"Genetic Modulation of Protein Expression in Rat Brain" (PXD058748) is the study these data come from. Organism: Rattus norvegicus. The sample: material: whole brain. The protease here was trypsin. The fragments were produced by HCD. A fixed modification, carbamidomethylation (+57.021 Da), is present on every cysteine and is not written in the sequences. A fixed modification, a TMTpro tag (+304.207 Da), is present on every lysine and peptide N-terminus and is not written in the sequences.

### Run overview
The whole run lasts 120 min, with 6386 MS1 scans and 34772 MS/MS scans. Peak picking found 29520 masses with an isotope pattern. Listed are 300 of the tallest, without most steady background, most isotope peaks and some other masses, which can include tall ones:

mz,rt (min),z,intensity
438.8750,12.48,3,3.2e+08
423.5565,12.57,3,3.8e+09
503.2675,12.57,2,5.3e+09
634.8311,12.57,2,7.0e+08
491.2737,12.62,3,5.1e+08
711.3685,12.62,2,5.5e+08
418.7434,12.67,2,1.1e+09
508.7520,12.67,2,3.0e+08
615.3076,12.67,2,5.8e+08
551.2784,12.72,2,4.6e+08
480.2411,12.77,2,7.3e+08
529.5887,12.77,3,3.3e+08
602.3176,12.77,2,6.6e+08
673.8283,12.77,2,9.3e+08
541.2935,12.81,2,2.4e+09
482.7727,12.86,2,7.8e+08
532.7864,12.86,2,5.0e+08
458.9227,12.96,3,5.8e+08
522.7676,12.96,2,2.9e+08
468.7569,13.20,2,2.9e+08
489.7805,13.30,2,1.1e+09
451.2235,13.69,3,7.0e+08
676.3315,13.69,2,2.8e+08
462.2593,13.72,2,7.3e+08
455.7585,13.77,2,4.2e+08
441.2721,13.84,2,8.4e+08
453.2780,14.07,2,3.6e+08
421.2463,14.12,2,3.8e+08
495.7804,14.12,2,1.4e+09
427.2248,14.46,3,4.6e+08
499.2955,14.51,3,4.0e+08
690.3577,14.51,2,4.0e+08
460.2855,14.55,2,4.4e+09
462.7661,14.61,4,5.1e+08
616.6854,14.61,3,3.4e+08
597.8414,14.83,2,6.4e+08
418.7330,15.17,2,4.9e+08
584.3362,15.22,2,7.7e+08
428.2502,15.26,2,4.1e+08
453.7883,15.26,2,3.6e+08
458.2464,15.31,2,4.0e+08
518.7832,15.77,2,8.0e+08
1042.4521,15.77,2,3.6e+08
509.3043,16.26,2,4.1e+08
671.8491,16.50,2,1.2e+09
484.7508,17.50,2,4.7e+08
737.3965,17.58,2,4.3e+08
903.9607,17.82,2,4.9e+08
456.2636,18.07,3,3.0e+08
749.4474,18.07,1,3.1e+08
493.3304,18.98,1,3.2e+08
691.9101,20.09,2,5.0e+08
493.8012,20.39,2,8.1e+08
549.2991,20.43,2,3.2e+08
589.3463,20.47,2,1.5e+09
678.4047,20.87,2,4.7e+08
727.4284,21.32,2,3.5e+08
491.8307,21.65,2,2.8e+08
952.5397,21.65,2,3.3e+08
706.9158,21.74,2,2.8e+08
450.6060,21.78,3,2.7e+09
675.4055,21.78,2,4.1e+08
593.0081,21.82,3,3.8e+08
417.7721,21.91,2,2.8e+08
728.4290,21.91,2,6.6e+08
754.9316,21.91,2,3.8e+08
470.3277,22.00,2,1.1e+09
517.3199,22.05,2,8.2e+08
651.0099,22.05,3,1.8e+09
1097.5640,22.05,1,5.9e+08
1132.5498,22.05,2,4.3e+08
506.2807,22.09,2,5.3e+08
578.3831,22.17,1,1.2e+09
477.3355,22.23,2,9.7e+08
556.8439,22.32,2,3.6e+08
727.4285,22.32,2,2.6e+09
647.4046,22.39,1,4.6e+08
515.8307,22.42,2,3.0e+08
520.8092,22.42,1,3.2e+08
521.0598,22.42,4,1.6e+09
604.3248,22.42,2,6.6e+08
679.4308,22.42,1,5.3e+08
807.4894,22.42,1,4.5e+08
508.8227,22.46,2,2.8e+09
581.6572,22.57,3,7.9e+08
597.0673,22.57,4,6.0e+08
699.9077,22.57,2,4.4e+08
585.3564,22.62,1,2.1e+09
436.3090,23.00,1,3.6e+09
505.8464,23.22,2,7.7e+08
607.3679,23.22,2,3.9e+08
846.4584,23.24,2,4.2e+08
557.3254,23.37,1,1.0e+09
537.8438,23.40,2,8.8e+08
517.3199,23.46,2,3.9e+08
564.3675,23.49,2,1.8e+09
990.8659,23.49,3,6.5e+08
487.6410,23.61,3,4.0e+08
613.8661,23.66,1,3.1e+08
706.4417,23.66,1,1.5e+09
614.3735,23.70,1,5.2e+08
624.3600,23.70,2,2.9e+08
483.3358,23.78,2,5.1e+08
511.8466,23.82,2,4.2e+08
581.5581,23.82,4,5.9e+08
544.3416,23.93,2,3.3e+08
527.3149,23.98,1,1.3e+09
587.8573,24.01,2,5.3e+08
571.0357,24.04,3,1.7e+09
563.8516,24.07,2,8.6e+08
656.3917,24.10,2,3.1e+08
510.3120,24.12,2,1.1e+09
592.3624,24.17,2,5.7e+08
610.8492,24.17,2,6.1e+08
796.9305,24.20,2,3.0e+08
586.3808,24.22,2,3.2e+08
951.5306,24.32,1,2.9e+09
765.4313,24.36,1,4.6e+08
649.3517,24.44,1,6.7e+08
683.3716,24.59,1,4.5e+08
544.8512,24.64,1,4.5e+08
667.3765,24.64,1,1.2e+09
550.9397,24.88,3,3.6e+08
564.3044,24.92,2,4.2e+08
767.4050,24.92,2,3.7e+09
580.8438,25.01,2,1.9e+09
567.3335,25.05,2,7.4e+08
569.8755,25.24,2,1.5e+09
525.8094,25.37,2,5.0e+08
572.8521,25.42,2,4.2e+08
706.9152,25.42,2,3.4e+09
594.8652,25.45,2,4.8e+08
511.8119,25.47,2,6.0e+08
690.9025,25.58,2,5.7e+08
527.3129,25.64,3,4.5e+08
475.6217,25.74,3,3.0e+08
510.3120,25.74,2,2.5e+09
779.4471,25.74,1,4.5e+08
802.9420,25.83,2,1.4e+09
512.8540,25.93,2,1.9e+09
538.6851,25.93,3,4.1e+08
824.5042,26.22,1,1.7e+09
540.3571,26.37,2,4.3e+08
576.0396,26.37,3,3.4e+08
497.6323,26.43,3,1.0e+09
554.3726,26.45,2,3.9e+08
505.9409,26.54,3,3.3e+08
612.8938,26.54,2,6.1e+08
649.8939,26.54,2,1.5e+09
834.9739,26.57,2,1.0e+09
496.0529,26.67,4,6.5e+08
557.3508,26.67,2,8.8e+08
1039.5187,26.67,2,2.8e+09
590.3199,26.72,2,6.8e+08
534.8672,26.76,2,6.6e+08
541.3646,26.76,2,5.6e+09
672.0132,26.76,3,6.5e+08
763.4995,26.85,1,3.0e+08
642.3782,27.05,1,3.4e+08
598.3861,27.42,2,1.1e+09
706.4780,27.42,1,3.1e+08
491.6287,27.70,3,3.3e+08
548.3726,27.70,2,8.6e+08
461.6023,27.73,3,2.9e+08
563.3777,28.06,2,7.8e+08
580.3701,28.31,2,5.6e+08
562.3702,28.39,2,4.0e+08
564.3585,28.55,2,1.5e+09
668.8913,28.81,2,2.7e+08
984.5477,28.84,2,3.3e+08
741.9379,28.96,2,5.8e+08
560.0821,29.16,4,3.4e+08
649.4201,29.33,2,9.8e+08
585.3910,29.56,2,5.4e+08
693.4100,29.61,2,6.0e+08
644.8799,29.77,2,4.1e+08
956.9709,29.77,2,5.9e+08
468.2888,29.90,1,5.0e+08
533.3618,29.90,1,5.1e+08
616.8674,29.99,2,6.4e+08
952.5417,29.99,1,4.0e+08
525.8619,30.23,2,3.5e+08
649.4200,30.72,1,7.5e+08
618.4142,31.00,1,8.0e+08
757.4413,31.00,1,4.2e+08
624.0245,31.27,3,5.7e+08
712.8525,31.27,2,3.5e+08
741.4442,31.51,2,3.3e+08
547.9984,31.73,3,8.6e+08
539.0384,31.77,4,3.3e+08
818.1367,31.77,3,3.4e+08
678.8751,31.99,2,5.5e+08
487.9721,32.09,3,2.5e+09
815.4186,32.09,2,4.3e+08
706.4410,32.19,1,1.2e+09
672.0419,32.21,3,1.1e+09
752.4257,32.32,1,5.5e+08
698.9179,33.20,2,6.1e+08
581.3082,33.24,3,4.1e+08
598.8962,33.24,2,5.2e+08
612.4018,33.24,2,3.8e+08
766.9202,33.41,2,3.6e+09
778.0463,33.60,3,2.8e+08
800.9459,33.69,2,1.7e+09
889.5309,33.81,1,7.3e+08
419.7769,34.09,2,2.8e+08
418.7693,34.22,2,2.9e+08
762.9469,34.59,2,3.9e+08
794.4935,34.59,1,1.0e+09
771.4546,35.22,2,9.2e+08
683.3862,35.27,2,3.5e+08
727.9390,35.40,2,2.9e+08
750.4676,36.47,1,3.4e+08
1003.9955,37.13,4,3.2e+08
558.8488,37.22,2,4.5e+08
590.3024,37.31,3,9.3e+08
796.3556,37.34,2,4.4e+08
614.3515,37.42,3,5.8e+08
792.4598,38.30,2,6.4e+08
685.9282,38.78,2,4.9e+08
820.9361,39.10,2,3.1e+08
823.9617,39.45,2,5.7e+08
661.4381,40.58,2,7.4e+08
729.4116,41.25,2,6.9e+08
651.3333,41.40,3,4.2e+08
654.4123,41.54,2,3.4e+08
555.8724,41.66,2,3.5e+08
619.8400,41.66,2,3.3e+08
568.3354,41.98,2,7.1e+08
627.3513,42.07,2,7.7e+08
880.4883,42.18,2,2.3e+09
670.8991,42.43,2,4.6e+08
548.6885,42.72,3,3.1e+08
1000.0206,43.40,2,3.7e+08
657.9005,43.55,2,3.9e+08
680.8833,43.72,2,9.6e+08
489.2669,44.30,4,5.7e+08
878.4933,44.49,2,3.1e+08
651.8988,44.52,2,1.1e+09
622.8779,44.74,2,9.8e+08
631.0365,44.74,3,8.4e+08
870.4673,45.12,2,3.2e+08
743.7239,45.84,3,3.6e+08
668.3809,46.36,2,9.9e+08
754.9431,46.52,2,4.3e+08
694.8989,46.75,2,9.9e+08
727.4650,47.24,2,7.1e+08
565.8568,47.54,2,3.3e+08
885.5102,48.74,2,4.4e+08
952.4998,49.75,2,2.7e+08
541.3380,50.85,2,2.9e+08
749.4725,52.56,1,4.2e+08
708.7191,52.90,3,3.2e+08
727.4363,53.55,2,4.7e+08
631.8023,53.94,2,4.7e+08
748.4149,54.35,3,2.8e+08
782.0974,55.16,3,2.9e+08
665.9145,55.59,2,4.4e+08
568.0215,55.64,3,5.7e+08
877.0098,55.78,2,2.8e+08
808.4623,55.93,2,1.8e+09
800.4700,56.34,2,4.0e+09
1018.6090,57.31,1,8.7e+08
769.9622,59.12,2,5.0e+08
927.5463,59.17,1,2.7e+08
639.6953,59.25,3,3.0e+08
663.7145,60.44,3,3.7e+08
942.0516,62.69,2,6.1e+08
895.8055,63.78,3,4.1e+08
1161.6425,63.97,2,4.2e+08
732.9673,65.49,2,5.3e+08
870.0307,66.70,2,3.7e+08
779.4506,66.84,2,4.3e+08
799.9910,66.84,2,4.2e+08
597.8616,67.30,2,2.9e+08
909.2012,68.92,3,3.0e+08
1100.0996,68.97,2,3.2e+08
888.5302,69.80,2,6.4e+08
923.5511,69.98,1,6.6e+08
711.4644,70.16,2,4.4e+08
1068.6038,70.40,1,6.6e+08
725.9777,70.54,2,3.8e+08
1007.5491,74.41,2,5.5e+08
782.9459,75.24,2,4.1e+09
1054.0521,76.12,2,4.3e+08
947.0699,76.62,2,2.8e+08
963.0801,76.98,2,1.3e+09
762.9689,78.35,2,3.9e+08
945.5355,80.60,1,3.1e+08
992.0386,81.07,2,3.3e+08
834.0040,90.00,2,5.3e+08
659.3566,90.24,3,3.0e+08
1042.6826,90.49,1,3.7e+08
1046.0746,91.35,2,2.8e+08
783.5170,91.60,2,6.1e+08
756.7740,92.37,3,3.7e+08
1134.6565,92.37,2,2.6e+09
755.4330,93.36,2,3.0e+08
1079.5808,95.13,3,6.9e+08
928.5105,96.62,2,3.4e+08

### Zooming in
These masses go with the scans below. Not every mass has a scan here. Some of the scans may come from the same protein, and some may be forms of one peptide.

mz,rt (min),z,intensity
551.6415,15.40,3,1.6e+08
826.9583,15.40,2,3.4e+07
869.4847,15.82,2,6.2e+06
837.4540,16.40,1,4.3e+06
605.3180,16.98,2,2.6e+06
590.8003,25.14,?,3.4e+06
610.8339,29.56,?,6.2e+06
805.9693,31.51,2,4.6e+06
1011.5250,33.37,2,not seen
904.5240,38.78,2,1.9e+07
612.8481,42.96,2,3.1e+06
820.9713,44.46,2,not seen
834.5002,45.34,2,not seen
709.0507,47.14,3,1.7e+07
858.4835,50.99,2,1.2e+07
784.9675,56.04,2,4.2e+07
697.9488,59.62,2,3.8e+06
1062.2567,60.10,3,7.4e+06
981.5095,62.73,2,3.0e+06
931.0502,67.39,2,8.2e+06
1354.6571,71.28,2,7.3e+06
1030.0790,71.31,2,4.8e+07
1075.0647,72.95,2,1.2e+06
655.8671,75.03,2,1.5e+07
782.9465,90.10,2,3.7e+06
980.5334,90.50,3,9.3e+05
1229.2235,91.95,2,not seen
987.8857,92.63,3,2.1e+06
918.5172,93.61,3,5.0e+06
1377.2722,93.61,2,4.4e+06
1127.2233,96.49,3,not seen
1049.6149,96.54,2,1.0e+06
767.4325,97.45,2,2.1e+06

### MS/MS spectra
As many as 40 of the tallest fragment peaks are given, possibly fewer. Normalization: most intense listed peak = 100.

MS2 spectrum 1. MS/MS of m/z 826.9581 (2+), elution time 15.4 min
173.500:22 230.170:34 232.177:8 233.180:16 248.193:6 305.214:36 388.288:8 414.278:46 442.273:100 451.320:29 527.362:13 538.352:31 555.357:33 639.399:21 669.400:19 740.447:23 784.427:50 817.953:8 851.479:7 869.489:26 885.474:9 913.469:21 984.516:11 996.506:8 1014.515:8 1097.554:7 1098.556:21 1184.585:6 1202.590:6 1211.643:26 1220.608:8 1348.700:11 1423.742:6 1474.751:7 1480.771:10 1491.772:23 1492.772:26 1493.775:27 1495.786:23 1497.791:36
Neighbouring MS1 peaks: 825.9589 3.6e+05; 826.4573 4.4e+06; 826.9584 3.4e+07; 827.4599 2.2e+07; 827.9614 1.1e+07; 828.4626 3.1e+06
Peptide matches:
  HLNDETTSK (confidence 99%)
Protein: Fam49b protein (Cyrib, B2GUZ9)
Assignments:
ion	m/z
tag ion	305.214
a1	414.278
b1	442.273
y1	451.320
a2	527.362
y2	538.352
b2	555.357
y3	639.399
b3	669.400
y4	740.447
b4	784.427
parent-H2O(2+)	817.953
y5-H2O	851.479
y5	869.489
a5	885.474
b5	913.469
y6	984.516
b6-H2O	996.506
b6	1014.515
b7-H2O	1097.554
y7	1098.556
b8-H2O	1184.585
b8	1202.590
y8	1211.643

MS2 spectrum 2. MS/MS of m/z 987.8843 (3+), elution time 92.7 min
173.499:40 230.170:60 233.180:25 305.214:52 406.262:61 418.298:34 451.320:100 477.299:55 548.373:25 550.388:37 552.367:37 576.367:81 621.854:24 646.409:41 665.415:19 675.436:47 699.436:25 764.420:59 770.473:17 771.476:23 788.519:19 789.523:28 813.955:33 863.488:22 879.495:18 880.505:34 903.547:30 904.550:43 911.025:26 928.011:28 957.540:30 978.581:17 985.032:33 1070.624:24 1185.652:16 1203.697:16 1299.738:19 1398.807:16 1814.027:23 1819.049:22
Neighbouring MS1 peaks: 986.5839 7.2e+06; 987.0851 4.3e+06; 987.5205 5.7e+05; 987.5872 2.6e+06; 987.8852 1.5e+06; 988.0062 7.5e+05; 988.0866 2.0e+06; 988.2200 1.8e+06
Peptide matches:
  ILDERPVDAVDVVENISQDVK (confidence 99%)
Protein: Radial spoke head component 4A (Rsph4a, D4A8S8)
Assignments:
ion	m/z
tag ion	305.214
b1	418.298
y1	451.320
y2	550.388
b8(2+)	621.854
b3	646.409
y3	665.415
b11(2+)	764.420
b12(2+)	813.955
b13(2+)	863.488
y5	880.505
b14(2+)	928.011
b15(2+)	985.032
Probable second peptide in the scan: TAVVIDLGEAFTK, charge 2, m/z 986.58; its peaks: b2 477.299, y2 552.367, b3 576.367, b4 675.436, y3 699.436, y4 770.473, b5 788.519, b6 903.547

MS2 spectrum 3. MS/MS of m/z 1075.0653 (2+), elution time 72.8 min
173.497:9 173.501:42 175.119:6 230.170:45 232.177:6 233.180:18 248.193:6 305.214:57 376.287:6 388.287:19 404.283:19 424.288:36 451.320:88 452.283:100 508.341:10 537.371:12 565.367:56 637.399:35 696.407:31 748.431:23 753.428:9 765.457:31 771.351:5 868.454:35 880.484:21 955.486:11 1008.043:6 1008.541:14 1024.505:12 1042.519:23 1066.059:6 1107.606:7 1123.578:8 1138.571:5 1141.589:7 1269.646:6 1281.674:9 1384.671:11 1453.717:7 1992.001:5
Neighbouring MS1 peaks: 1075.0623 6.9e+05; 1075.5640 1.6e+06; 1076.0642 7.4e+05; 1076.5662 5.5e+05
Peptide matches:
  FIMGDSSVQDQWK (confidence 99%)
Protein: Tyrosine-protein phosphatase non-receptor type 1 (Ptpn1, P20417)
Assignments:
ion	m/z
tag ion	305.214
a1	424.288
y1	451.320
b1	452.283
a2	537.371
b2	565.367
y2	637.399
b3	696.407
y3-NH3	748.431
b4	753.428
y3	765.457
b5	868.454
y4	880.484
b6	955.486
y5	1008.541
b7-H2O	1024.505
b7	1042.519
parent-H2O(2+)	1066.059
y6	1107.606
b8-H2O	1123.578
b8	1141.589
b9	1269.646
y8	1281.674
b10	1384.671
y10	1453.717

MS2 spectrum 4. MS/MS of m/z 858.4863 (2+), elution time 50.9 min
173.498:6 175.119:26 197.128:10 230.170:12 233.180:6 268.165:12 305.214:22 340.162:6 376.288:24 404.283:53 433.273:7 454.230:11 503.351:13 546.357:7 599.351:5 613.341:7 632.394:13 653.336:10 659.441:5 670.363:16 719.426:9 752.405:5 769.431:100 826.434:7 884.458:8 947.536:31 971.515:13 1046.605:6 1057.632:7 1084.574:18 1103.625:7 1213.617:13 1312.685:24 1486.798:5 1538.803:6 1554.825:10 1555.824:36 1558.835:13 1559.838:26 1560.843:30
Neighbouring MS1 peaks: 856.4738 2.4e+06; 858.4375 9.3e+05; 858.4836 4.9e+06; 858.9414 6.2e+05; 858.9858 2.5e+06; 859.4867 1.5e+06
Peptide matches:
  VVESLDVGPNQVR (confidence 99%)
Protein: Collagen alpha-3(VI) chain (Col6a3, A0A8I6AHL9)
Assignments:
ion	m/z
y1	175.119
tag ion	305.214
PNQ internal	340.162
a1	376.288
b1	404.283
b2	503.351
y5	613.341
b3	632.394
y6-NH3	653.336
y6	670.363
b4	719.426
y7-NH3	752.405
y7	769.431
y8	884.458
b6	947.536
b7	1046.605
y10	1084.574
b8	1103.625
y11	1213.617
y12	1312.685

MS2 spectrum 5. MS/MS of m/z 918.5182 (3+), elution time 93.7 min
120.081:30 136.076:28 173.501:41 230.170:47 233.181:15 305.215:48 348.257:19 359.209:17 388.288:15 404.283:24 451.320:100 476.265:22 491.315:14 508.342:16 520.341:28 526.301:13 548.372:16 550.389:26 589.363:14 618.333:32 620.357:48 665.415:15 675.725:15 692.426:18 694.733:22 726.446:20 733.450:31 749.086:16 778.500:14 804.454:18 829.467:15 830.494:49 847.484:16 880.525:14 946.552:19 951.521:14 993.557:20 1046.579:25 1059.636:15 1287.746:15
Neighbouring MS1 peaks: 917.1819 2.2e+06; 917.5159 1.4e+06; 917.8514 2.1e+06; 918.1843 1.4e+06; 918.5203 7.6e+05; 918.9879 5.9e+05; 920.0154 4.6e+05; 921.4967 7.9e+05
Peptide matches:
  SLDPLYNQVLLFPESPQGK (confidence 90%)
Protein: Regulating synaptic membrane exocytosis protein 4 (Rims4, Q8CIX1)
Assignments:
ion	m/z
imm F	120.081
imm Y	136.076
tag ion	305.215
y1	451.320
y2-NH3	491.315
y2	508.342
b3	620.357
y4	733.450
b5	830.494
b6	993.557
y7	1046.579

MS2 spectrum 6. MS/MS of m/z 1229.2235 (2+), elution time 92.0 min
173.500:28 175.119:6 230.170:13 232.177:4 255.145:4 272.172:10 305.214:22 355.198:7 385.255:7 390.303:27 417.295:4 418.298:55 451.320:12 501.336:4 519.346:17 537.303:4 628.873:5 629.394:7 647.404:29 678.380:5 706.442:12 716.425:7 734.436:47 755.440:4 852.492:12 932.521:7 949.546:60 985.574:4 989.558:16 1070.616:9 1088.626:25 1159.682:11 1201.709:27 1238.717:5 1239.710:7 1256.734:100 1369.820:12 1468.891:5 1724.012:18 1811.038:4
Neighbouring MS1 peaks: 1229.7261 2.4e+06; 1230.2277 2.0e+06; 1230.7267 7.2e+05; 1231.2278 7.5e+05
Peptide matches:
  ITQSPGTVIPPLPPPSSVLPR (confidence 99%)
Protein: Armadillo repeat containing, X-linked 2 (Armcx2, A0A8I5ZLU9)
Assignments:
ion	m/z
y1	175.119
y2-NH3	255.145
y2	272.172
tag ion	305.214
PGTV internal	355.198
y3	385.255
a1	390.303
b1	418.298
b2-H2O	501.336
b2	519.346
y12(2+)	628.873
b3-H2O	629.394
b3	647.404
a4	706.442
b4-H2O	716.425
b4	734.436
y7	755.440
y8	852.492
y9-NH3	932.521
y9	949.546
b7	989.558
b8-H2O	1070.616
b8	1088.626
y11	1159.682
b9	1201.709
y12-H2O	1238.717
y12-NH3	1239.710
y12	1256.734
y13	1369.820
y14	1468.891
y17	1724.012
y18	1811.038

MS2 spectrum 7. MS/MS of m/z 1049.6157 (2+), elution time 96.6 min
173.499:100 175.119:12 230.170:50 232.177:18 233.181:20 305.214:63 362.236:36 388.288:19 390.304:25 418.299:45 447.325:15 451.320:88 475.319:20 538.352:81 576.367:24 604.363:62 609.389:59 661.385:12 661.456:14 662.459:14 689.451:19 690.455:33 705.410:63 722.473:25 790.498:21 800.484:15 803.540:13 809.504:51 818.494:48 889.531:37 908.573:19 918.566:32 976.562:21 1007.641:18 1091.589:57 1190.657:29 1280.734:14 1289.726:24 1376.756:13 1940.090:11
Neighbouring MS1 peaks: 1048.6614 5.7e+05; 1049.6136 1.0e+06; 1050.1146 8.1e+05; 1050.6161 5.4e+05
Peptide matches:
  GLETIASDVVSLASK (confidence 99%)
Protein: Dihydrolipoyllysine-residue acetyltransferase component of pyruvate dehydrogenase complex, mitochondrial (Dlat, P08461)
Assignments:
ion	m/z
tag ion	305.214
b1	362.236
a2	447.325
y1	451.320
b2	475.319
y2	538.352
a3	576.367
b3	604.363
y3	609.389
b4	705.410
y4	722.473
a5	790.498
b5-H2O	800.484
y5	809.504
b5	818.494
b6	889.531
y6	908.573
b7	976.562
y7	1007.641
b8	1091.589
b9	1190.657
y10	1280.734
b10	1289.726
b11	1376.756

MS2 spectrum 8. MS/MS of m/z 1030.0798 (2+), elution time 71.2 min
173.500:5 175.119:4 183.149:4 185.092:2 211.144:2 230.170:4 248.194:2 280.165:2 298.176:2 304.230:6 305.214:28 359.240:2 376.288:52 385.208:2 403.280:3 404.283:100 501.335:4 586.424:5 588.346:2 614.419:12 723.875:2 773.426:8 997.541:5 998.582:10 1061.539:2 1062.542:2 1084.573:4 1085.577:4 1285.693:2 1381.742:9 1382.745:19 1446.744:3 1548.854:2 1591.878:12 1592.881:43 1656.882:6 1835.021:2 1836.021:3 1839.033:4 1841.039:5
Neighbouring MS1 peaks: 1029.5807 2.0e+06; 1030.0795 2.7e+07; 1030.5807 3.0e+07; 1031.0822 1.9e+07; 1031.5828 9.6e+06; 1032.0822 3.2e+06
Peptide matches:
  VPLPSLSPTM[+15.9949]QAGTIAR (confidence 90%)
Protein: Dihydrolipoyllysine-residue acetyltransferase component of pyruvate dehydrogenase complex, mitochondrial (Dlat, P08461)
Assignments:
ion	m/z
y1	175.119
PL-CO internal	183.149
PS internal	185.092
PL internal	211.144
LPS-H2O internal	280.165
LPS internal	298.176
tag ion	305.214
y3	359.240
a1	376.288
PSLS internal	385.208
b1	404.283
b2	501.335
a3	586.424
y6	588.346
b3	614.419
y10-CH4SO	997.541
y10	1061.539
y11-CH4SO	1084.573
y11-CH4SO 13C	1085.577
y14-CH4SO	1381.742
y16-CH4SO	1591.878

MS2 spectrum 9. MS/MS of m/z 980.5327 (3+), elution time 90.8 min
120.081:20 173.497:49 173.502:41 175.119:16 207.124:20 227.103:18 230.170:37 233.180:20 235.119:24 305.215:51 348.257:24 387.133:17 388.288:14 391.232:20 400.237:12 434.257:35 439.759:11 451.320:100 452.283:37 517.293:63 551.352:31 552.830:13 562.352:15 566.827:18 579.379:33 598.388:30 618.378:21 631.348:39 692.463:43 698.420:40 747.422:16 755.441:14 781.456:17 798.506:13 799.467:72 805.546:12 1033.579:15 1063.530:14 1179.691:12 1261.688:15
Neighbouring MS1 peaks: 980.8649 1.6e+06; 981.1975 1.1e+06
Peptide matches:
  FVFTPHVEPECLSESAILQK (confidence 99%)
Protein: Fatty acid synthase (Fasn, P12785)
Assignments:
ion	m/z
imm F	120.081
PH-CO internal	207.124
EP internal	227.103
PH internal	235.119
tag ion	305.215
PEC internal	387.133
y1	451.320
b1	452.283
b6(2+)	517.293
b2	551.352
y2-NH3	562.352
b7(2+)	566.827
y2	579.379
b8(2+)	631.348
y3	692.463
b3	698.420
b4-H2O	781.456
b4	799.467
y4	805.546
b6	1033.579
y8	1179.691
b8	1261.688

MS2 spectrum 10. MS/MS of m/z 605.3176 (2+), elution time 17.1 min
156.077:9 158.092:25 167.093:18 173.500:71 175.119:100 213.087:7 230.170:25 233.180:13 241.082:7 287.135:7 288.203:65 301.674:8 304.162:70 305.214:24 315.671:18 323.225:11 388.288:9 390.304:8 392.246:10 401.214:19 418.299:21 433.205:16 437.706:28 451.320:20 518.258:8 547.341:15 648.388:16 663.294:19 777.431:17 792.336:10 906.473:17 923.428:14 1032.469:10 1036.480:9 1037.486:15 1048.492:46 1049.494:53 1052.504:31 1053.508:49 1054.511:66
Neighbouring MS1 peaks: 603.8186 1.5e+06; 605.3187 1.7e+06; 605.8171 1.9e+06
Peptide matches:
  LETEEER (confidence 99%)
Protein: Beta-adrenergic receptor kinase 1 (Grk2, P26817)
Assignments:
ion	m/z
y1-NH3	158.092
y1	175.119
y2-NH3	287.135
y2	304.162
tag ion	305.214
a1	390.304
b1	418.299
y3	433.205
b2	547.341
b3	648.388
y5	663.294
b4	777.431
y6	792.336
b5	906.473

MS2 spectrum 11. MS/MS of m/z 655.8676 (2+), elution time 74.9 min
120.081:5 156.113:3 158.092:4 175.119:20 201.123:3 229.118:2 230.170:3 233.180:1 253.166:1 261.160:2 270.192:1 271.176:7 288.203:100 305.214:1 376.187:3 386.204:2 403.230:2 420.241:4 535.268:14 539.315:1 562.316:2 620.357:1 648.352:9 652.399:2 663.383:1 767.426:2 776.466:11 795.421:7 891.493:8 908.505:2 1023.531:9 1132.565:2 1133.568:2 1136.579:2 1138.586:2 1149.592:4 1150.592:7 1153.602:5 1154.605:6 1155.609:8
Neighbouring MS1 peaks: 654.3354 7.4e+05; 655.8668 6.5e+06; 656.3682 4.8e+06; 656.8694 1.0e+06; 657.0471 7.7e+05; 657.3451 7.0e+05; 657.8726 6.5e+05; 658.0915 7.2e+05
Peptide matches:
  DDIFLDLR (confidence 99%)
Protein: Mpv17 transgene, kidney disease mutant-like (Predicted), isoform CRA_b (Mpv17l, A6K4F3)
Assignments:
ion	m/z
imm F	120.081
y1-NH3	158.092
y1	175.119
DI-CO internal	201.123
DI internal	229.118
IF internal	261.160
y2-H2O	270.192
y2-NH3	271.176
y2	288.203
tag ion	305.214
DIF internal	376.187
y3-NH3	386.204
y3	403.230
b1	420.241
b2	535.268
a3	620.357
b3	648.352
y5	663.383
a4	767.426
y6	776.466
b4	795.421
y7	891.493
b5	908.505
b6	1023.531

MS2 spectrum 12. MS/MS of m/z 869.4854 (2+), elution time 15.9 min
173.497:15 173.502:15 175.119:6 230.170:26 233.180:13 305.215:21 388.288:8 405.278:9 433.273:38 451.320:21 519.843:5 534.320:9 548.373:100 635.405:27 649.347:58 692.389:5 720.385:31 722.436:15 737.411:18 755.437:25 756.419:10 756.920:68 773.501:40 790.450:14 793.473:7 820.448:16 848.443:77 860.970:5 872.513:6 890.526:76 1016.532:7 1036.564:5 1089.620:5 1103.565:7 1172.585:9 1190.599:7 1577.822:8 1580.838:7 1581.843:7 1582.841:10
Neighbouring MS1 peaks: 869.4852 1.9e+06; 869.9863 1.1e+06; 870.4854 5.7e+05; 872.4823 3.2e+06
Peptide matches:
  QTDAQPASSPK (confidence 99%)
Protein: Glutamate receptor-interacting protein 1 (Grip1, P97879)
Assignments:
ion	m/z
tag ion	305.215
a1	405.278
b1	433.273
y1	451.320
b2	534.320
y2	548.373
y3	635.405
b3	649.347
a4	692.389
b4	720.385
y4	722.436
y5	793.473
a5	820.448
b5	848.443
parent-NH3(2+)	860.970
y6-H2O	872.513
y6	890.526
b7	1016.532
y8	1089.620
b8	1103.565
b9-H2O	1172.585
b9	1190.599

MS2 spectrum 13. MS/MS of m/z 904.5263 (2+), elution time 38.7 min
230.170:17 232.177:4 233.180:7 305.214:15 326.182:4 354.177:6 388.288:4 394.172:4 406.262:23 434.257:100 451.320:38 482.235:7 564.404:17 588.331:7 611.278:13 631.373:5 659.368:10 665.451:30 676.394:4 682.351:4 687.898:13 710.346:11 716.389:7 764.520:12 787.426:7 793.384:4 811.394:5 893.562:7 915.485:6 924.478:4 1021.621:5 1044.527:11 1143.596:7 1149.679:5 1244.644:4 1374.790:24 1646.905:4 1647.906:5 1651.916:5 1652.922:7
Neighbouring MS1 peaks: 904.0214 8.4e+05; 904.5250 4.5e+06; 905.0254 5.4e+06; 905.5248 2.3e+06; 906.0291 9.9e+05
Peptide matches:
  EPGAGAQEVTLK (confidence 99%)
Protein: Family with sequence similarity 171, member A1 (Fam171a1, A0A8I6AEW7)
Assignments:
ion	m/z
tag ion	305.214
PGAGA internal	354.177
a1	406.262
b1	434.257
y1	451.320
PGAGAQ internal	482.235
y2	564.404
b3	588.331
a4	631.373
b4	659.368
y3	665.451
y11(2+)	687.898
b5	716.389
y4	764.520
b6	787.426
y5	893.562
b7	915.485
y6	1021.621
b8	1044.527
b9	1143.596
y8	1149.679
b10	1244.644
y11	1374.790

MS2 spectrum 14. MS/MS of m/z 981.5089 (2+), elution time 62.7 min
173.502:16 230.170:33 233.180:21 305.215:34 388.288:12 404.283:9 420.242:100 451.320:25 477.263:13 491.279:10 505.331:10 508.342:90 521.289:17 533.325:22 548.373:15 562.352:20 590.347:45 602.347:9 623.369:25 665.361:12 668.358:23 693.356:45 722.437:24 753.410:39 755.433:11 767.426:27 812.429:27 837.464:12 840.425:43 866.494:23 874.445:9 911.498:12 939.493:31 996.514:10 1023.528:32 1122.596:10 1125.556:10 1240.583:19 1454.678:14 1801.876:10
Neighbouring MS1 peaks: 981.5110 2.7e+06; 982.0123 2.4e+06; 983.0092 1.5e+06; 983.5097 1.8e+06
Peptide matches:
  DLCFVGEDVDGK (confidence 99%)
Protein: CTP synthase 2 (Ctps2, Q5U2N0)
Assignments:
ion	m/z
tag ion	305.215
b1	420.242
y1	451.320
a2	505.331
y2	508.342
b2	533.325
y3	623.369
a3	665.361
b3	693.356
y4	722.437
a4	812.429
y5	837.464
b4	840.425
a5	911.498
b5	939.493
b6	996.514
y7	1023.528
y8	1122.596
b7	1125.556
b8	1240.583
b10	1454.678

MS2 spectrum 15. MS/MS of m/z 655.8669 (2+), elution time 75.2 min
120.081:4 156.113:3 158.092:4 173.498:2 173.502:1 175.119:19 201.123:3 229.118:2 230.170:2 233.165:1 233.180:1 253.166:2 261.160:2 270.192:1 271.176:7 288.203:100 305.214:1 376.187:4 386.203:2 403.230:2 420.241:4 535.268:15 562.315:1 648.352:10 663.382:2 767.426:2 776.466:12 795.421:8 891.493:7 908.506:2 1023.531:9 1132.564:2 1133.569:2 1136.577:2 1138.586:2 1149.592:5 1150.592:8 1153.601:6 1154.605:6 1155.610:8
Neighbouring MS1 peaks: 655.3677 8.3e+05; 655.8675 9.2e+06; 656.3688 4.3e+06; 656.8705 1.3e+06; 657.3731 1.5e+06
Same precursor as scan 11 and at about the same time. The peaks in common include that scan's b5, b6, y1, y2, y3, y5, y6 and y7.
Peptide matches:
  DDIFLDLR (confidence 99%)
Protein: Mpv17 transgene, kidney disease mutant-like (Predicted), isoform CRA_b (Mpv17l, A6K4F3)
Assignments:
ion	m/z
imm F	120.081
y1-NH3	158.092
y1	175.119
DI-CO internal	201.123
DI internal	229.118
IF-CO internal	233.165
IF internal	261.160
y2-H2O	270.192
y2-NH3	271.176
y2	288.203
tag ion	305.214
DIF internal	376.187
y3-NH3	386.203
y3	403.230
b1	420.241
b2	535.268
b3	648.352
y5	663.382
a4	767.426
y6	776.466
b4	795.421
y7	891.493
b5	908.506
b6	1023.531

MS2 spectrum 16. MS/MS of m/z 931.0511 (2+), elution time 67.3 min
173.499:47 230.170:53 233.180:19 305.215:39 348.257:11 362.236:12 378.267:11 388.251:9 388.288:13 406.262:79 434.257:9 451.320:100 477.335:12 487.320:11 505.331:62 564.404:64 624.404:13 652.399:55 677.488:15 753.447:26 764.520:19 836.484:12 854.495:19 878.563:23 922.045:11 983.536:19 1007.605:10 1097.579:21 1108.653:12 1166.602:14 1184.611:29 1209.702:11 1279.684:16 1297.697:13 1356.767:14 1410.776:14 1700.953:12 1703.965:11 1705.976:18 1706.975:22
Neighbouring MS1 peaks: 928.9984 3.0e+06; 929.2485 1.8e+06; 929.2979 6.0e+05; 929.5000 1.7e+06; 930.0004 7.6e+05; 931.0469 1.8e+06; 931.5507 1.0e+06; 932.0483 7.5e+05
Peptide matches:
  TVFTTENSILK (confidence 99%)
Protein: CTP synthase 2 (Ctps2, Q5U2N0)
Assignments:
ion	m/z
tag ion	305.215
a1	378.267
b1	406.262
y1	451.320
a2	477.335
b2-H2O	487.320
b2	505.331
y2	564.404
a3	624.404
b3	652.399
y3	677.488
b4	753.447
y4	764.520
b5-H2O	836.484
b5	854.495
y5	878.563
parent-H2O(2+)	922.045
b6	983.536
y6	1007.605
b7	1097.579
y7	1108.653
b8-H2O	1166.602
b8	1184.611
y8	1209.702
b9-H2O	1279.684
b9	1297.697
y9	1356.767
b10	1410.776

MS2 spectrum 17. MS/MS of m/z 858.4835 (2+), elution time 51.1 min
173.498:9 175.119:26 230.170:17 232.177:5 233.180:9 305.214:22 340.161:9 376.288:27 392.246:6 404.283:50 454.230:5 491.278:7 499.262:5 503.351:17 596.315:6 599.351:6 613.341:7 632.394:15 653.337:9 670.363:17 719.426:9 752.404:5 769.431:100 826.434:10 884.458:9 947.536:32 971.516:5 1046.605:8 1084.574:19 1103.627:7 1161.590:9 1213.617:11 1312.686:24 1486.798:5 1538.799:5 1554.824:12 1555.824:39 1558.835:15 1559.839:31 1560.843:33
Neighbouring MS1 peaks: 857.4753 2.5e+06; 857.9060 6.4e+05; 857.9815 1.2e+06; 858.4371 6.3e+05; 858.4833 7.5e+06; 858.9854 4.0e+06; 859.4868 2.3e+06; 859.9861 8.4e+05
Same precursor as scan 4 and at about the same time. Shared peaks include scan 4's y1, y5, y6, y7, y8, y10, y11 and y12.
Peptide matches:
  VVESLDVGPNQVR (confidence 99%)
Protein: Collagen alpha-3(VI) chain (Col6a3, A0A8I6AHL9)
Assignments:
ion	m/z
y1	175.119
tag ion	305.214
PNQ internal	340.161
a1	376.288
b1	404.283
y4-NH3	499.262
b2	503.351
y5-NH3	596.315
y5	613.341
b3	632.394
y6-NH3	653.337
y6	670.363
b4	719.426
y7-NH3	752.404
y7	769.431
y8	884.458
b6	947.536
b7	1046.605
y10	1084.574
b8	1103.627
y11	1213.617
y12	1312.686

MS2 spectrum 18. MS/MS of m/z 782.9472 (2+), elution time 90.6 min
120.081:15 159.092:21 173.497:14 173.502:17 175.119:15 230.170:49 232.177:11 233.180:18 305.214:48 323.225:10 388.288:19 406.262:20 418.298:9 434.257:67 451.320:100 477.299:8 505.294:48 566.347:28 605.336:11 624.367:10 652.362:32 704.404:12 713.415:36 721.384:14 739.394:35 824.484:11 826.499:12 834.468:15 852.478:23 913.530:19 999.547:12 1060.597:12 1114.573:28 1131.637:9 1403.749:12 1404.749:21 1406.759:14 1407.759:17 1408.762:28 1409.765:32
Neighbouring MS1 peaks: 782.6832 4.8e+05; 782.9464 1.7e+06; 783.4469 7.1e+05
Peptide matches:
  EAFSLFDK (confidence 99%)
Protein: Calmodulin-1 (Calm1, P0DP29) (or a close relative)
Assignments:
ion	m/z
imm F	120.081
tag ion	305.214
a1	406.262
b1	434.257
y1	451.320
a2	477.299
b2	505.294
y2	566.347
a3	624.367
b3	652.362
y3	713.415
b4-H2O	721.384
b4	739.394
a5	824.484
y4	826.499
b5-H2O	834.468
b5	852.478
y5	913.530
b6	999.547
y6	1060.597
b7	1114.573
y7	1131.637

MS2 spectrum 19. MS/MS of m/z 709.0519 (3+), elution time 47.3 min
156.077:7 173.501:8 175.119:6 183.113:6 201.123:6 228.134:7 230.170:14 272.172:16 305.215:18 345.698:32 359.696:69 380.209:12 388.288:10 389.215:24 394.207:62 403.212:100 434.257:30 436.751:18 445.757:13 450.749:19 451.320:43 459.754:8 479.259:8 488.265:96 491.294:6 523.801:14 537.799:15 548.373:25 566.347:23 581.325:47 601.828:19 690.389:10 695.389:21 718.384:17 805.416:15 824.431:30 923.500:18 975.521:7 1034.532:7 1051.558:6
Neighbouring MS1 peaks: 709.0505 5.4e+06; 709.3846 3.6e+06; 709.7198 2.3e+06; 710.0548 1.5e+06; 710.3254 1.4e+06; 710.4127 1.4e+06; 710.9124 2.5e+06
Peptide matches:
  EFHSIGVQVEEDK (confidence 99%)
Protein: Disks large-associated protein 3 (Dlgap3, P97838)
Assignments:
ion	m/z
SI-H2O internal	183.113
SI internal	201.123
VQ internal	228.134
tag ion	305.215
b3(2+)	359.696
b4-H2O(2+)	394.207
b4(2+)	403.212
b1	434.257
b5-H2O(2+)	450.749
y1	451.320
b5(2+)	459.754
b6-H2O(2+)	479.259
b6(2+)	488.265
b7(2+)	537.799
y2	566.347
b2	581.325
b8(2+)	601.828
a3	690.389
y3	695.389
b3	718.384
b4	805.416
y4	824.431
y5	923.500
b6	975.521
y6-NH3	1034.532
y6	1051.558

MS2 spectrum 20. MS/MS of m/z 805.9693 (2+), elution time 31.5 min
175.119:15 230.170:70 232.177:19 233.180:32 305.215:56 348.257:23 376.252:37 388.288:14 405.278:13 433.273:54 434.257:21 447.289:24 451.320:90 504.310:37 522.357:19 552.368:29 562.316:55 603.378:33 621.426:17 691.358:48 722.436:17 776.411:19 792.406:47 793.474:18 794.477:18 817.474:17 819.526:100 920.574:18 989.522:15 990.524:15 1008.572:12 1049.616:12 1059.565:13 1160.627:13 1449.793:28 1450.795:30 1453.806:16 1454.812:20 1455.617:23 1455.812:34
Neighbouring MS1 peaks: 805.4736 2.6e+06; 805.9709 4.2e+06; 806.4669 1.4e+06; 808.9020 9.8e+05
Peptide matches:
  AADETPGLTK (confidence 99%)
Protein: DNA ligase (Lig3, A6HHE1)
Assignments:
ion	m/z
tag ion	305.215
a1	348.257
b1	376.252
b2	447.289
y1	451.320
y2	552.368
b3	562.316
b4	691.358
b5	792.406
y5	819.526
y6	920.574
y7	1049.616
b8	1059.565

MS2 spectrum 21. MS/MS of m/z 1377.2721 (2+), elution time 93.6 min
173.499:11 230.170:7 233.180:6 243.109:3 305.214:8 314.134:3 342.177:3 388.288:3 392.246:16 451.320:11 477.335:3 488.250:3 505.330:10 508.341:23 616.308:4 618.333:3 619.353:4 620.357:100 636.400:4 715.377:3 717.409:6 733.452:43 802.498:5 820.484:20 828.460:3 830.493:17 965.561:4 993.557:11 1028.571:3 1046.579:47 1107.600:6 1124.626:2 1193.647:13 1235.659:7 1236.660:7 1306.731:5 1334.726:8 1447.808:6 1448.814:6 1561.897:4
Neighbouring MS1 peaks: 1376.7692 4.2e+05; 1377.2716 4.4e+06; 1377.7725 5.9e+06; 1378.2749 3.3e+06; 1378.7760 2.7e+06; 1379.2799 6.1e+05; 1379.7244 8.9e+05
The same neutral mass as scan 5, at another charge and at about the same time. Shared peaks include scan 5's b3, b5, b6, y1, y2, y4 and y7.
Peptide matches:
  SLDPLYNQVLLFPESPQGK (confidence 99%)
Protein: Regulating synaptic membrane exocytosis protein 4 (Rims4, Q8CIX1)
Assignments:
ion	m/z
NQ internal	243.109
tag ion	305.214
PES internal	314.134
NQV internal	342.177
b1	392.246
y1	451.320
a2	477.335
PLYN internal	488.250
b2	505.330
y2	508.341
PLYNQ internal	616.308
b3	620.357
y3	636.400
PLYNQV internal	715.377
b4	717.409
y4	733.452
a5	802.498
y5	820.484
b5	830.493
a6	965.561
b6	993.557
y7-H2O	1028.571
y7	1046.579
b7	1107.600
y8	1193.647
b8	1235.659
b8 13C	1236.660
y9	1306.731
b9	1334.726
b10	1447.808
b10 13C	1448.814

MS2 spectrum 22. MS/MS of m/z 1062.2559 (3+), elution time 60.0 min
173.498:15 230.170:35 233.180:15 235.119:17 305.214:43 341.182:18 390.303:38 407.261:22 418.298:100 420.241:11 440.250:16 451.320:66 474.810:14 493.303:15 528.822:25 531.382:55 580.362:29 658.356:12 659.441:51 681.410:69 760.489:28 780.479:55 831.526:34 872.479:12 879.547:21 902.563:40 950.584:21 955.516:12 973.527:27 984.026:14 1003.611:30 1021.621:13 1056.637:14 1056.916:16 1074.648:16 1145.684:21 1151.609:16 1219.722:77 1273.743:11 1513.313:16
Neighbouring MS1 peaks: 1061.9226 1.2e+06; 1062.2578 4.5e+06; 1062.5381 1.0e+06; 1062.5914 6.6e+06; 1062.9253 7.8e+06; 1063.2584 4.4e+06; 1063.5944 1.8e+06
Peptide matches:
  LLQTAATAAQQGGQANHPTAAVVTEK (confidence 99%)
Protein: Signal transducer and activator of transcription 3 (Stat3, P52631)
Assignments:
ion	m/z
HP internal	235.119
tag ion	305.214
PTAA internal	341.182
a1	390.303
b1	418.298
PTAAV internal	440.250
y1	451.320
b2	531.382
y2	580.362
b3	659.441
y3	681.410
b4	760.489
y4	780.479
b5	831.526
y5	879.547
b6	902.563
y6	950.584
b7	1003.611
y7	1021.621
b8-H2O	1056.637
b8	1074.648
b9	1145.684
y9	1219.722
b10	1273.743

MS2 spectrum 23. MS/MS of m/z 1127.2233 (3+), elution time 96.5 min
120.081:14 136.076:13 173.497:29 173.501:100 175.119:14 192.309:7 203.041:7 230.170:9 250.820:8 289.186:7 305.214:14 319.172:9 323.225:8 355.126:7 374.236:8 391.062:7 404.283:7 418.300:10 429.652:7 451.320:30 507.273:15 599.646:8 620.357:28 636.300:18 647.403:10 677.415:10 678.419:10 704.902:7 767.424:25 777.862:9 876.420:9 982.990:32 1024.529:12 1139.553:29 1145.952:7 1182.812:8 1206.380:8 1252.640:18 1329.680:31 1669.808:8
Peptide matches:
  SDLFQEDLYPPTAGPDPALTAEEWLSGR (confidence 90%)
Protein: Coronin-1A (Coro1a, Q91ZN1)
Assignments:
ion	m/z
imm F	120.081
imm Y	136.076
y1	175.119
tag ion	305.214
y3	319.172
b2	507.273
b3	620.357
b4	767.424
y7	876.420
y19(2+)	982.990
b6	1024.529
b7	1139.553
b8	1252.640
y12	1329.680
y16	1669.808

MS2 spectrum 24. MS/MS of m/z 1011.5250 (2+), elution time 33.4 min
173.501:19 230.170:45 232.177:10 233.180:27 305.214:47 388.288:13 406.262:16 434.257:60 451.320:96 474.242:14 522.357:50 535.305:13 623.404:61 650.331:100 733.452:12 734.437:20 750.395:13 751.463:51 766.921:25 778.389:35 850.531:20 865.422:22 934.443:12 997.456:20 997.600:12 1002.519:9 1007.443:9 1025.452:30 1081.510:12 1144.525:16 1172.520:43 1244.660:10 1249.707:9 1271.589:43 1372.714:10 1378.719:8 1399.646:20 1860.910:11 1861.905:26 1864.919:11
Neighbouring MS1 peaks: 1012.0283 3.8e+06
Peptide matches:
  ETDQSCFVQTAK (confidence 99%)
Protein: RING-type E3 ubiquitin transferase (Trim36, F1LY63)
Assignments:
ion	m/z
tag ion	305.214
a1	406.262
b1	434.257
y1	451.320
y2	522.357
b2	535.305
y3	623.404
b3	650.331
y4-H2O	733.452
y4-NH3	734.437
a4	750.395
y4	751.463
b4	778.389
y5	850.531
b5	865.422
a6	997.456
y6	997.600
parent-H2O(2+)	1002.519
b6-H2O	1007.443
b6	1025.452
a7	1144.525
b7	1172.520
y8	1244.660
b8	1271.589
y9	1372.714
b9	1399.646

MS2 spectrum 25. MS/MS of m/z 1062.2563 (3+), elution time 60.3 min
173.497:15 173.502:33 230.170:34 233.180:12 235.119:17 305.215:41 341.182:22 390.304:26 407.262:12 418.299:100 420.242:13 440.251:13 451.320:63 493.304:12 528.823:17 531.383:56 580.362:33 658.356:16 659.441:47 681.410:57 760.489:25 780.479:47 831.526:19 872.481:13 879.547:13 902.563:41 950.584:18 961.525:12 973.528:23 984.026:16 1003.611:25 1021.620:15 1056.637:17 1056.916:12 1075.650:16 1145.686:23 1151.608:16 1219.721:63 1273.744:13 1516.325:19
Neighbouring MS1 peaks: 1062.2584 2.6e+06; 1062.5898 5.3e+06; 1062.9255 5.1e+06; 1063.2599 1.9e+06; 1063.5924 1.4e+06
Same precursor as scan 22 and at about the same time. Recurring here: that scan's y1, y2, y3, y4, y5, y6, y7 and y9.
Peptide matches:
  LLQTAATAAQQGGQANHPTAAVVTEK (confidence 99%)
Protein: Signal transducer and activator of transcription 3 (Stat3, P52631)
Assignments:
ion	m/z
HP internal	235.119
tag ion	305.215
PTAA internal	341.182
a1	390.304
b1	418.299
PTAAV internal	440.251
y1	451.320
b2	531.383
y2	580.362
b3	659.441
y3	681.410
b4	760.489
y4	780.479
b5	831.526
y5	879.547
b6	902.563
y6	950.584
b7	1003.611
y7	1021.620
b8-H2O	1056.637
b9	1145.686
y9	1219.721
b10	1273.744

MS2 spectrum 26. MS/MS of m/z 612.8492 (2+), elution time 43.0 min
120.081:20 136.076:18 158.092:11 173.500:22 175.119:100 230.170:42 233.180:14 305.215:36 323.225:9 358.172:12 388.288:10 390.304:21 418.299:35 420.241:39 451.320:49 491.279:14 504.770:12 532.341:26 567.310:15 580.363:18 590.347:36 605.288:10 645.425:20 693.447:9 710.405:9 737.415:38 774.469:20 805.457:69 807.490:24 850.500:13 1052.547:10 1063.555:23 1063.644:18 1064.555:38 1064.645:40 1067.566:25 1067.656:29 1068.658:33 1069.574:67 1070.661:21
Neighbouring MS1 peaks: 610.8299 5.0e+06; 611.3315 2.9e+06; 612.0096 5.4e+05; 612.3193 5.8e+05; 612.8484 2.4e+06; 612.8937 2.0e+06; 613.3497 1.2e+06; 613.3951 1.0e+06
Peptide matches:
  DAVFLAER (confidence 99%)
Protein: Cell division cycle protein 27 homolog (Cdc27, Q4V8A2)
Assignments:
ion	m/z
imm F	120.081
y1-NH3	158.092
y1	175.119
tag ion	305.215
y3-NH3	358.172
b1	420.241
b2	491.279
b3	590.347
b4	737.415
y7	805.457
b5	850.500

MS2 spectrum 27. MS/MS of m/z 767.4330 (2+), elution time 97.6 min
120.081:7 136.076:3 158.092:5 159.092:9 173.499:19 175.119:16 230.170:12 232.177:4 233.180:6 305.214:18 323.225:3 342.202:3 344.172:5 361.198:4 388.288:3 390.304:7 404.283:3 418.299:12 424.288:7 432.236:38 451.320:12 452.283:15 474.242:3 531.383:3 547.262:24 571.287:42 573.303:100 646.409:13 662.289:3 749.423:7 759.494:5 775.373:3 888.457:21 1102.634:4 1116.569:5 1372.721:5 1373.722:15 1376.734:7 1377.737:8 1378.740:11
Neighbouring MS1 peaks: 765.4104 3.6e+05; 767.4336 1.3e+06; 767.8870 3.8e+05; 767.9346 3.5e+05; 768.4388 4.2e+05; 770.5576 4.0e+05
Peptide matches:
  ILDLIDDAWR (confidence 99%)
Protein: Anaphase-promoting complex subunit 13 (Anapc13, A6I2H8)
Assignments:
ion	m/z
y1-NH3	158.092
imm W	159.092
y1	175.119
tag ion	305.214
LDL internal	342.202
y2-NH3	344.172
y2	361.198
a1	390.304
b1	418.299
y3	432.236
b2	531.383
y4	547.262
b3	646.409
y5	662.289
b4	759.494
y6	775.373
y7	888.457
b7	1102.634
y9	1116.569

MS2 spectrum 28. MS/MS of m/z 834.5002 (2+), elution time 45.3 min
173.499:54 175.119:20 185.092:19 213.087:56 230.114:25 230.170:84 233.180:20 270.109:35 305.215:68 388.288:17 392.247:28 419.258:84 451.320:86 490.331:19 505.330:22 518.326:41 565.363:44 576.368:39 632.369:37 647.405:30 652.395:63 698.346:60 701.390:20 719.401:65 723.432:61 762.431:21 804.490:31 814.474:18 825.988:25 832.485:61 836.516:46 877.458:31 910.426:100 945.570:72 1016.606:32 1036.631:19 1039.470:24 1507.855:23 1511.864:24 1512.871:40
Peptide matches:
  NVNSIIASNK (confidence 99%)
Protein: Calmodulin-lysine N-methyltransferase (Camkmt, B0K012)
Assignments:
ion	m/z
tag ion	305.215
b1	419.258
y1	451.320
a2	490.331
b2	518.326
y2	565.363
b3	632.369
y3	652.395
b4-H2O	701.390
b4	719.401
y4	723.432
a5	804.490
b5-H2O	814.474
parent-NH3(2+)	825.988
b5	832.485
y5	836.516
b6	945.570
b7	1016.606
y7	1036.631

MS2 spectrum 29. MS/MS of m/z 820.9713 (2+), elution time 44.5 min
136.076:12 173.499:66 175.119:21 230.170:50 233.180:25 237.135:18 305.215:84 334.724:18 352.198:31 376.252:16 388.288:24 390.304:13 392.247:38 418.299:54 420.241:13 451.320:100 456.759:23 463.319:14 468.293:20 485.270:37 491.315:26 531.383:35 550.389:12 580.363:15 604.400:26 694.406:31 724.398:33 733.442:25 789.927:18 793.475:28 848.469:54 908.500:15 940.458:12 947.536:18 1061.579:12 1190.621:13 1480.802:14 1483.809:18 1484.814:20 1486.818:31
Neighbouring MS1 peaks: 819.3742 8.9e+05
Peptide matches:
  SVLEDVNEK (confidence 99%)
Protein: Chromodomain Y-like protein 2 (Cdyl2, F1LT42)
Assignments:
ion	m/z
tag ion	305.215
b1	392.247
y1	451.320
a2	463.319
b2	491.315
y2	580.363
b3	604.400
y3	694.406
b4	733.442
y4	793.475
b5	848.469
y5	908.500
b6	947.536
b7	1061.579
b8	1190.621

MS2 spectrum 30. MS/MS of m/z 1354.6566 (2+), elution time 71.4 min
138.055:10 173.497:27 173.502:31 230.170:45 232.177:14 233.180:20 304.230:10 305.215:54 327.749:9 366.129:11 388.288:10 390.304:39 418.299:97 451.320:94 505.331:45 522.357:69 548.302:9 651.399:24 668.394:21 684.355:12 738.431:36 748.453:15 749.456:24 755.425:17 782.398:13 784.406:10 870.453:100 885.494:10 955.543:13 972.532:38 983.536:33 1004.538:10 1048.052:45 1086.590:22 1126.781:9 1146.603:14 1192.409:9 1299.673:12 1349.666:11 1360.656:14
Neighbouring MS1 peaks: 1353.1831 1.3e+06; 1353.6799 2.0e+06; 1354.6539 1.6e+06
Peptide matches:
  LSYSDIYSDASDDSFSEAK (confidence 99%)
Protein: CTP synthase 2 (Ctps2, Q5U2N0)
Assignments:
ion	m/z
tag ion	305.215
YSD internal	366.129
a1	390.304
b1	418.299
y1	451.320
b2	505.331
y2	522.357
y3	651.399
b3	668.394
y4	738.431
b4	755.425
b5	870.453
y5	885.494
a6	955.543
y6	972.532
b6	983.536
b7	1146.603
y10	1360.656

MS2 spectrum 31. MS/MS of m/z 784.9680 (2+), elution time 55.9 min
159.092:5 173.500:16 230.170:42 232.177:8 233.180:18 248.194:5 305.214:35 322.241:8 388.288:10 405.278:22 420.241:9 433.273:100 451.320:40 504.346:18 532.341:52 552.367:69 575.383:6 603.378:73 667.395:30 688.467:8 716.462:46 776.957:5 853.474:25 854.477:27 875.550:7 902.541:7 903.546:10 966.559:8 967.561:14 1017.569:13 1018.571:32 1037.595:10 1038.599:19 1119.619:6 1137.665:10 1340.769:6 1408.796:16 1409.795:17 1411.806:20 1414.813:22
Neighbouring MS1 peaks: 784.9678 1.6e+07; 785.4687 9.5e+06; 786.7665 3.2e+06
Peptide matches:
  QVALWDTK (confidence 99%)
Protein: Coronin-1A (Coro1a, Q91ZN1)
Assignments:
ion	m/z
imm W	159.092
tag ion	305.214
a1	405.278
b1	433.273
y1	451.320
a2	504.346
b2	532.341
y2	552.367
a3	575.383
b3	603.378
y3	667.395
a4	688.467
b4	716.462
y4	853.474
y4 13C	854.477
b5	902.541
y5	966.559
b6	1017.569
y6	1037.595

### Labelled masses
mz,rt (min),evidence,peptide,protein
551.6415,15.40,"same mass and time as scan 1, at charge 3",HLNDETTSK,Cyrib
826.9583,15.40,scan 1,HLNDETTSK,Cyrib
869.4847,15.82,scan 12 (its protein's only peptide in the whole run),QTDAQPASSPK,Grip1 (rests on one peptide)
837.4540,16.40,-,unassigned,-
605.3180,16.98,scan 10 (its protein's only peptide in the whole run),LETEEER,Grk2 (rests on one peptide)
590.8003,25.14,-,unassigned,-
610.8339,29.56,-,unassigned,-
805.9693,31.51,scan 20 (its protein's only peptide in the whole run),AADETPGLTK,Lig3 (rests on one peptide)
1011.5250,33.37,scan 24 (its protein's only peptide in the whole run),ETDQSCFVQTAK,Trim36 (rests on one peptide)
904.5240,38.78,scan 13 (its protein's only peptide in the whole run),EPGAGAQEVTLK,Fam171a1 (rests on one peptide)
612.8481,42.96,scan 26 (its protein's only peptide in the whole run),DAVFLAER,Cdc27 (rests on one peptide)
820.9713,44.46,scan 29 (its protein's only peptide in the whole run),SVLEDVNEK,Cdyl2 (rests on one peptide)
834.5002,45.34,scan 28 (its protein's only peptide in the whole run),NVNSIIASNK,Camkmt (rests on one peptide)
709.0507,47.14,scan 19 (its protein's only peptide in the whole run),EFHSIGVQVEEDK,Dlgap3 (rests on one peptide)
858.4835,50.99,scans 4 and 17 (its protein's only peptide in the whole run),VVESLDVGPNQVR,Col6a3 (rests on one peptide)
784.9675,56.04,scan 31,QVALWDTK,Coro1a
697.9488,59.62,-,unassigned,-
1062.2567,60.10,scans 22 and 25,LLQTAATAAQQGGQANHPTAAVVTEK,Stat3
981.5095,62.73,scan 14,DLCFVGEDVDGK,Ctps2
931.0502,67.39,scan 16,TVFTTENSILK,Ctps2
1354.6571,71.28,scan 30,LSYSDIYSDASDDSFSEAK,Ctps2
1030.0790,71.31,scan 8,VPLPSLSPTM[+15.9949]QAGTIAR,Dlat
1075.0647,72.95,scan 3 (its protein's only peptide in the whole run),FIMGDSSVQDQWK,Ptpn1 (rests on one peptide)
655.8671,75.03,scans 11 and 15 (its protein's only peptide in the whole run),DDIFLDLR,Mpv17l (rests on one peptide)
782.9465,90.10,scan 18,EAFSLFDK,Calm1 (or a close relative)
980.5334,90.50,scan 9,FVFTPHVEPECLSESAILQK,Fasn
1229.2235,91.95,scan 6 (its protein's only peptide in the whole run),ITQSPGTVIPPLPPPSSVLPR,Armcx2 (rests on one peptide)
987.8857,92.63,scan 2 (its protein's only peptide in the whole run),ILDERPVDAVDVVENISQDVK,Rsph4a (rests on one peptide)
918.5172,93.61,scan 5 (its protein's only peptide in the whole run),SLDPLYNQVLLFPESPQGK,Rims4 (rests on one peptide)
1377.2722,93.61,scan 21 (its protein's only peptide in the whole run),SLDPLYNQVLLFPESPQGK,Rims4 (rests on one peptide)
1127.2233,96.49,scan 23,SDLFQEDLYPPTAGPDPALTAEEWLSGR,Coro1a
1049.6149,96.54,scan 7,GLETIASDVVSLASK,Dlat
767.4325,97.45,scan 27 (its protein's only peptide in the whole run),ILDLIDDAWR,Anapc13 (rests on one peptide)

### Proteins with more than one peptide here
- Scans 7 and 8: 2 peptides of Dihydrolipoyllysine-residue acetyltransferase component of pyruvate dehydrogenase complex, mitochondrial (Dlat, P08461). These scans cover residues 85-101 and 518-532 of its 632 residues.
- Scans 14, 16 and 30: 3 peptides of CTP synthase 2 (Ctps2, Q5U2N0). These scans cover residues 455-465, 496-507 and 561-579 of its 586 residues.
- Scans 23 and 31: 2 peptides of Coronin-1A (Coro1a, Q91ZN1). These scans cover residues 246-253 and 356-383 of its 461 residues.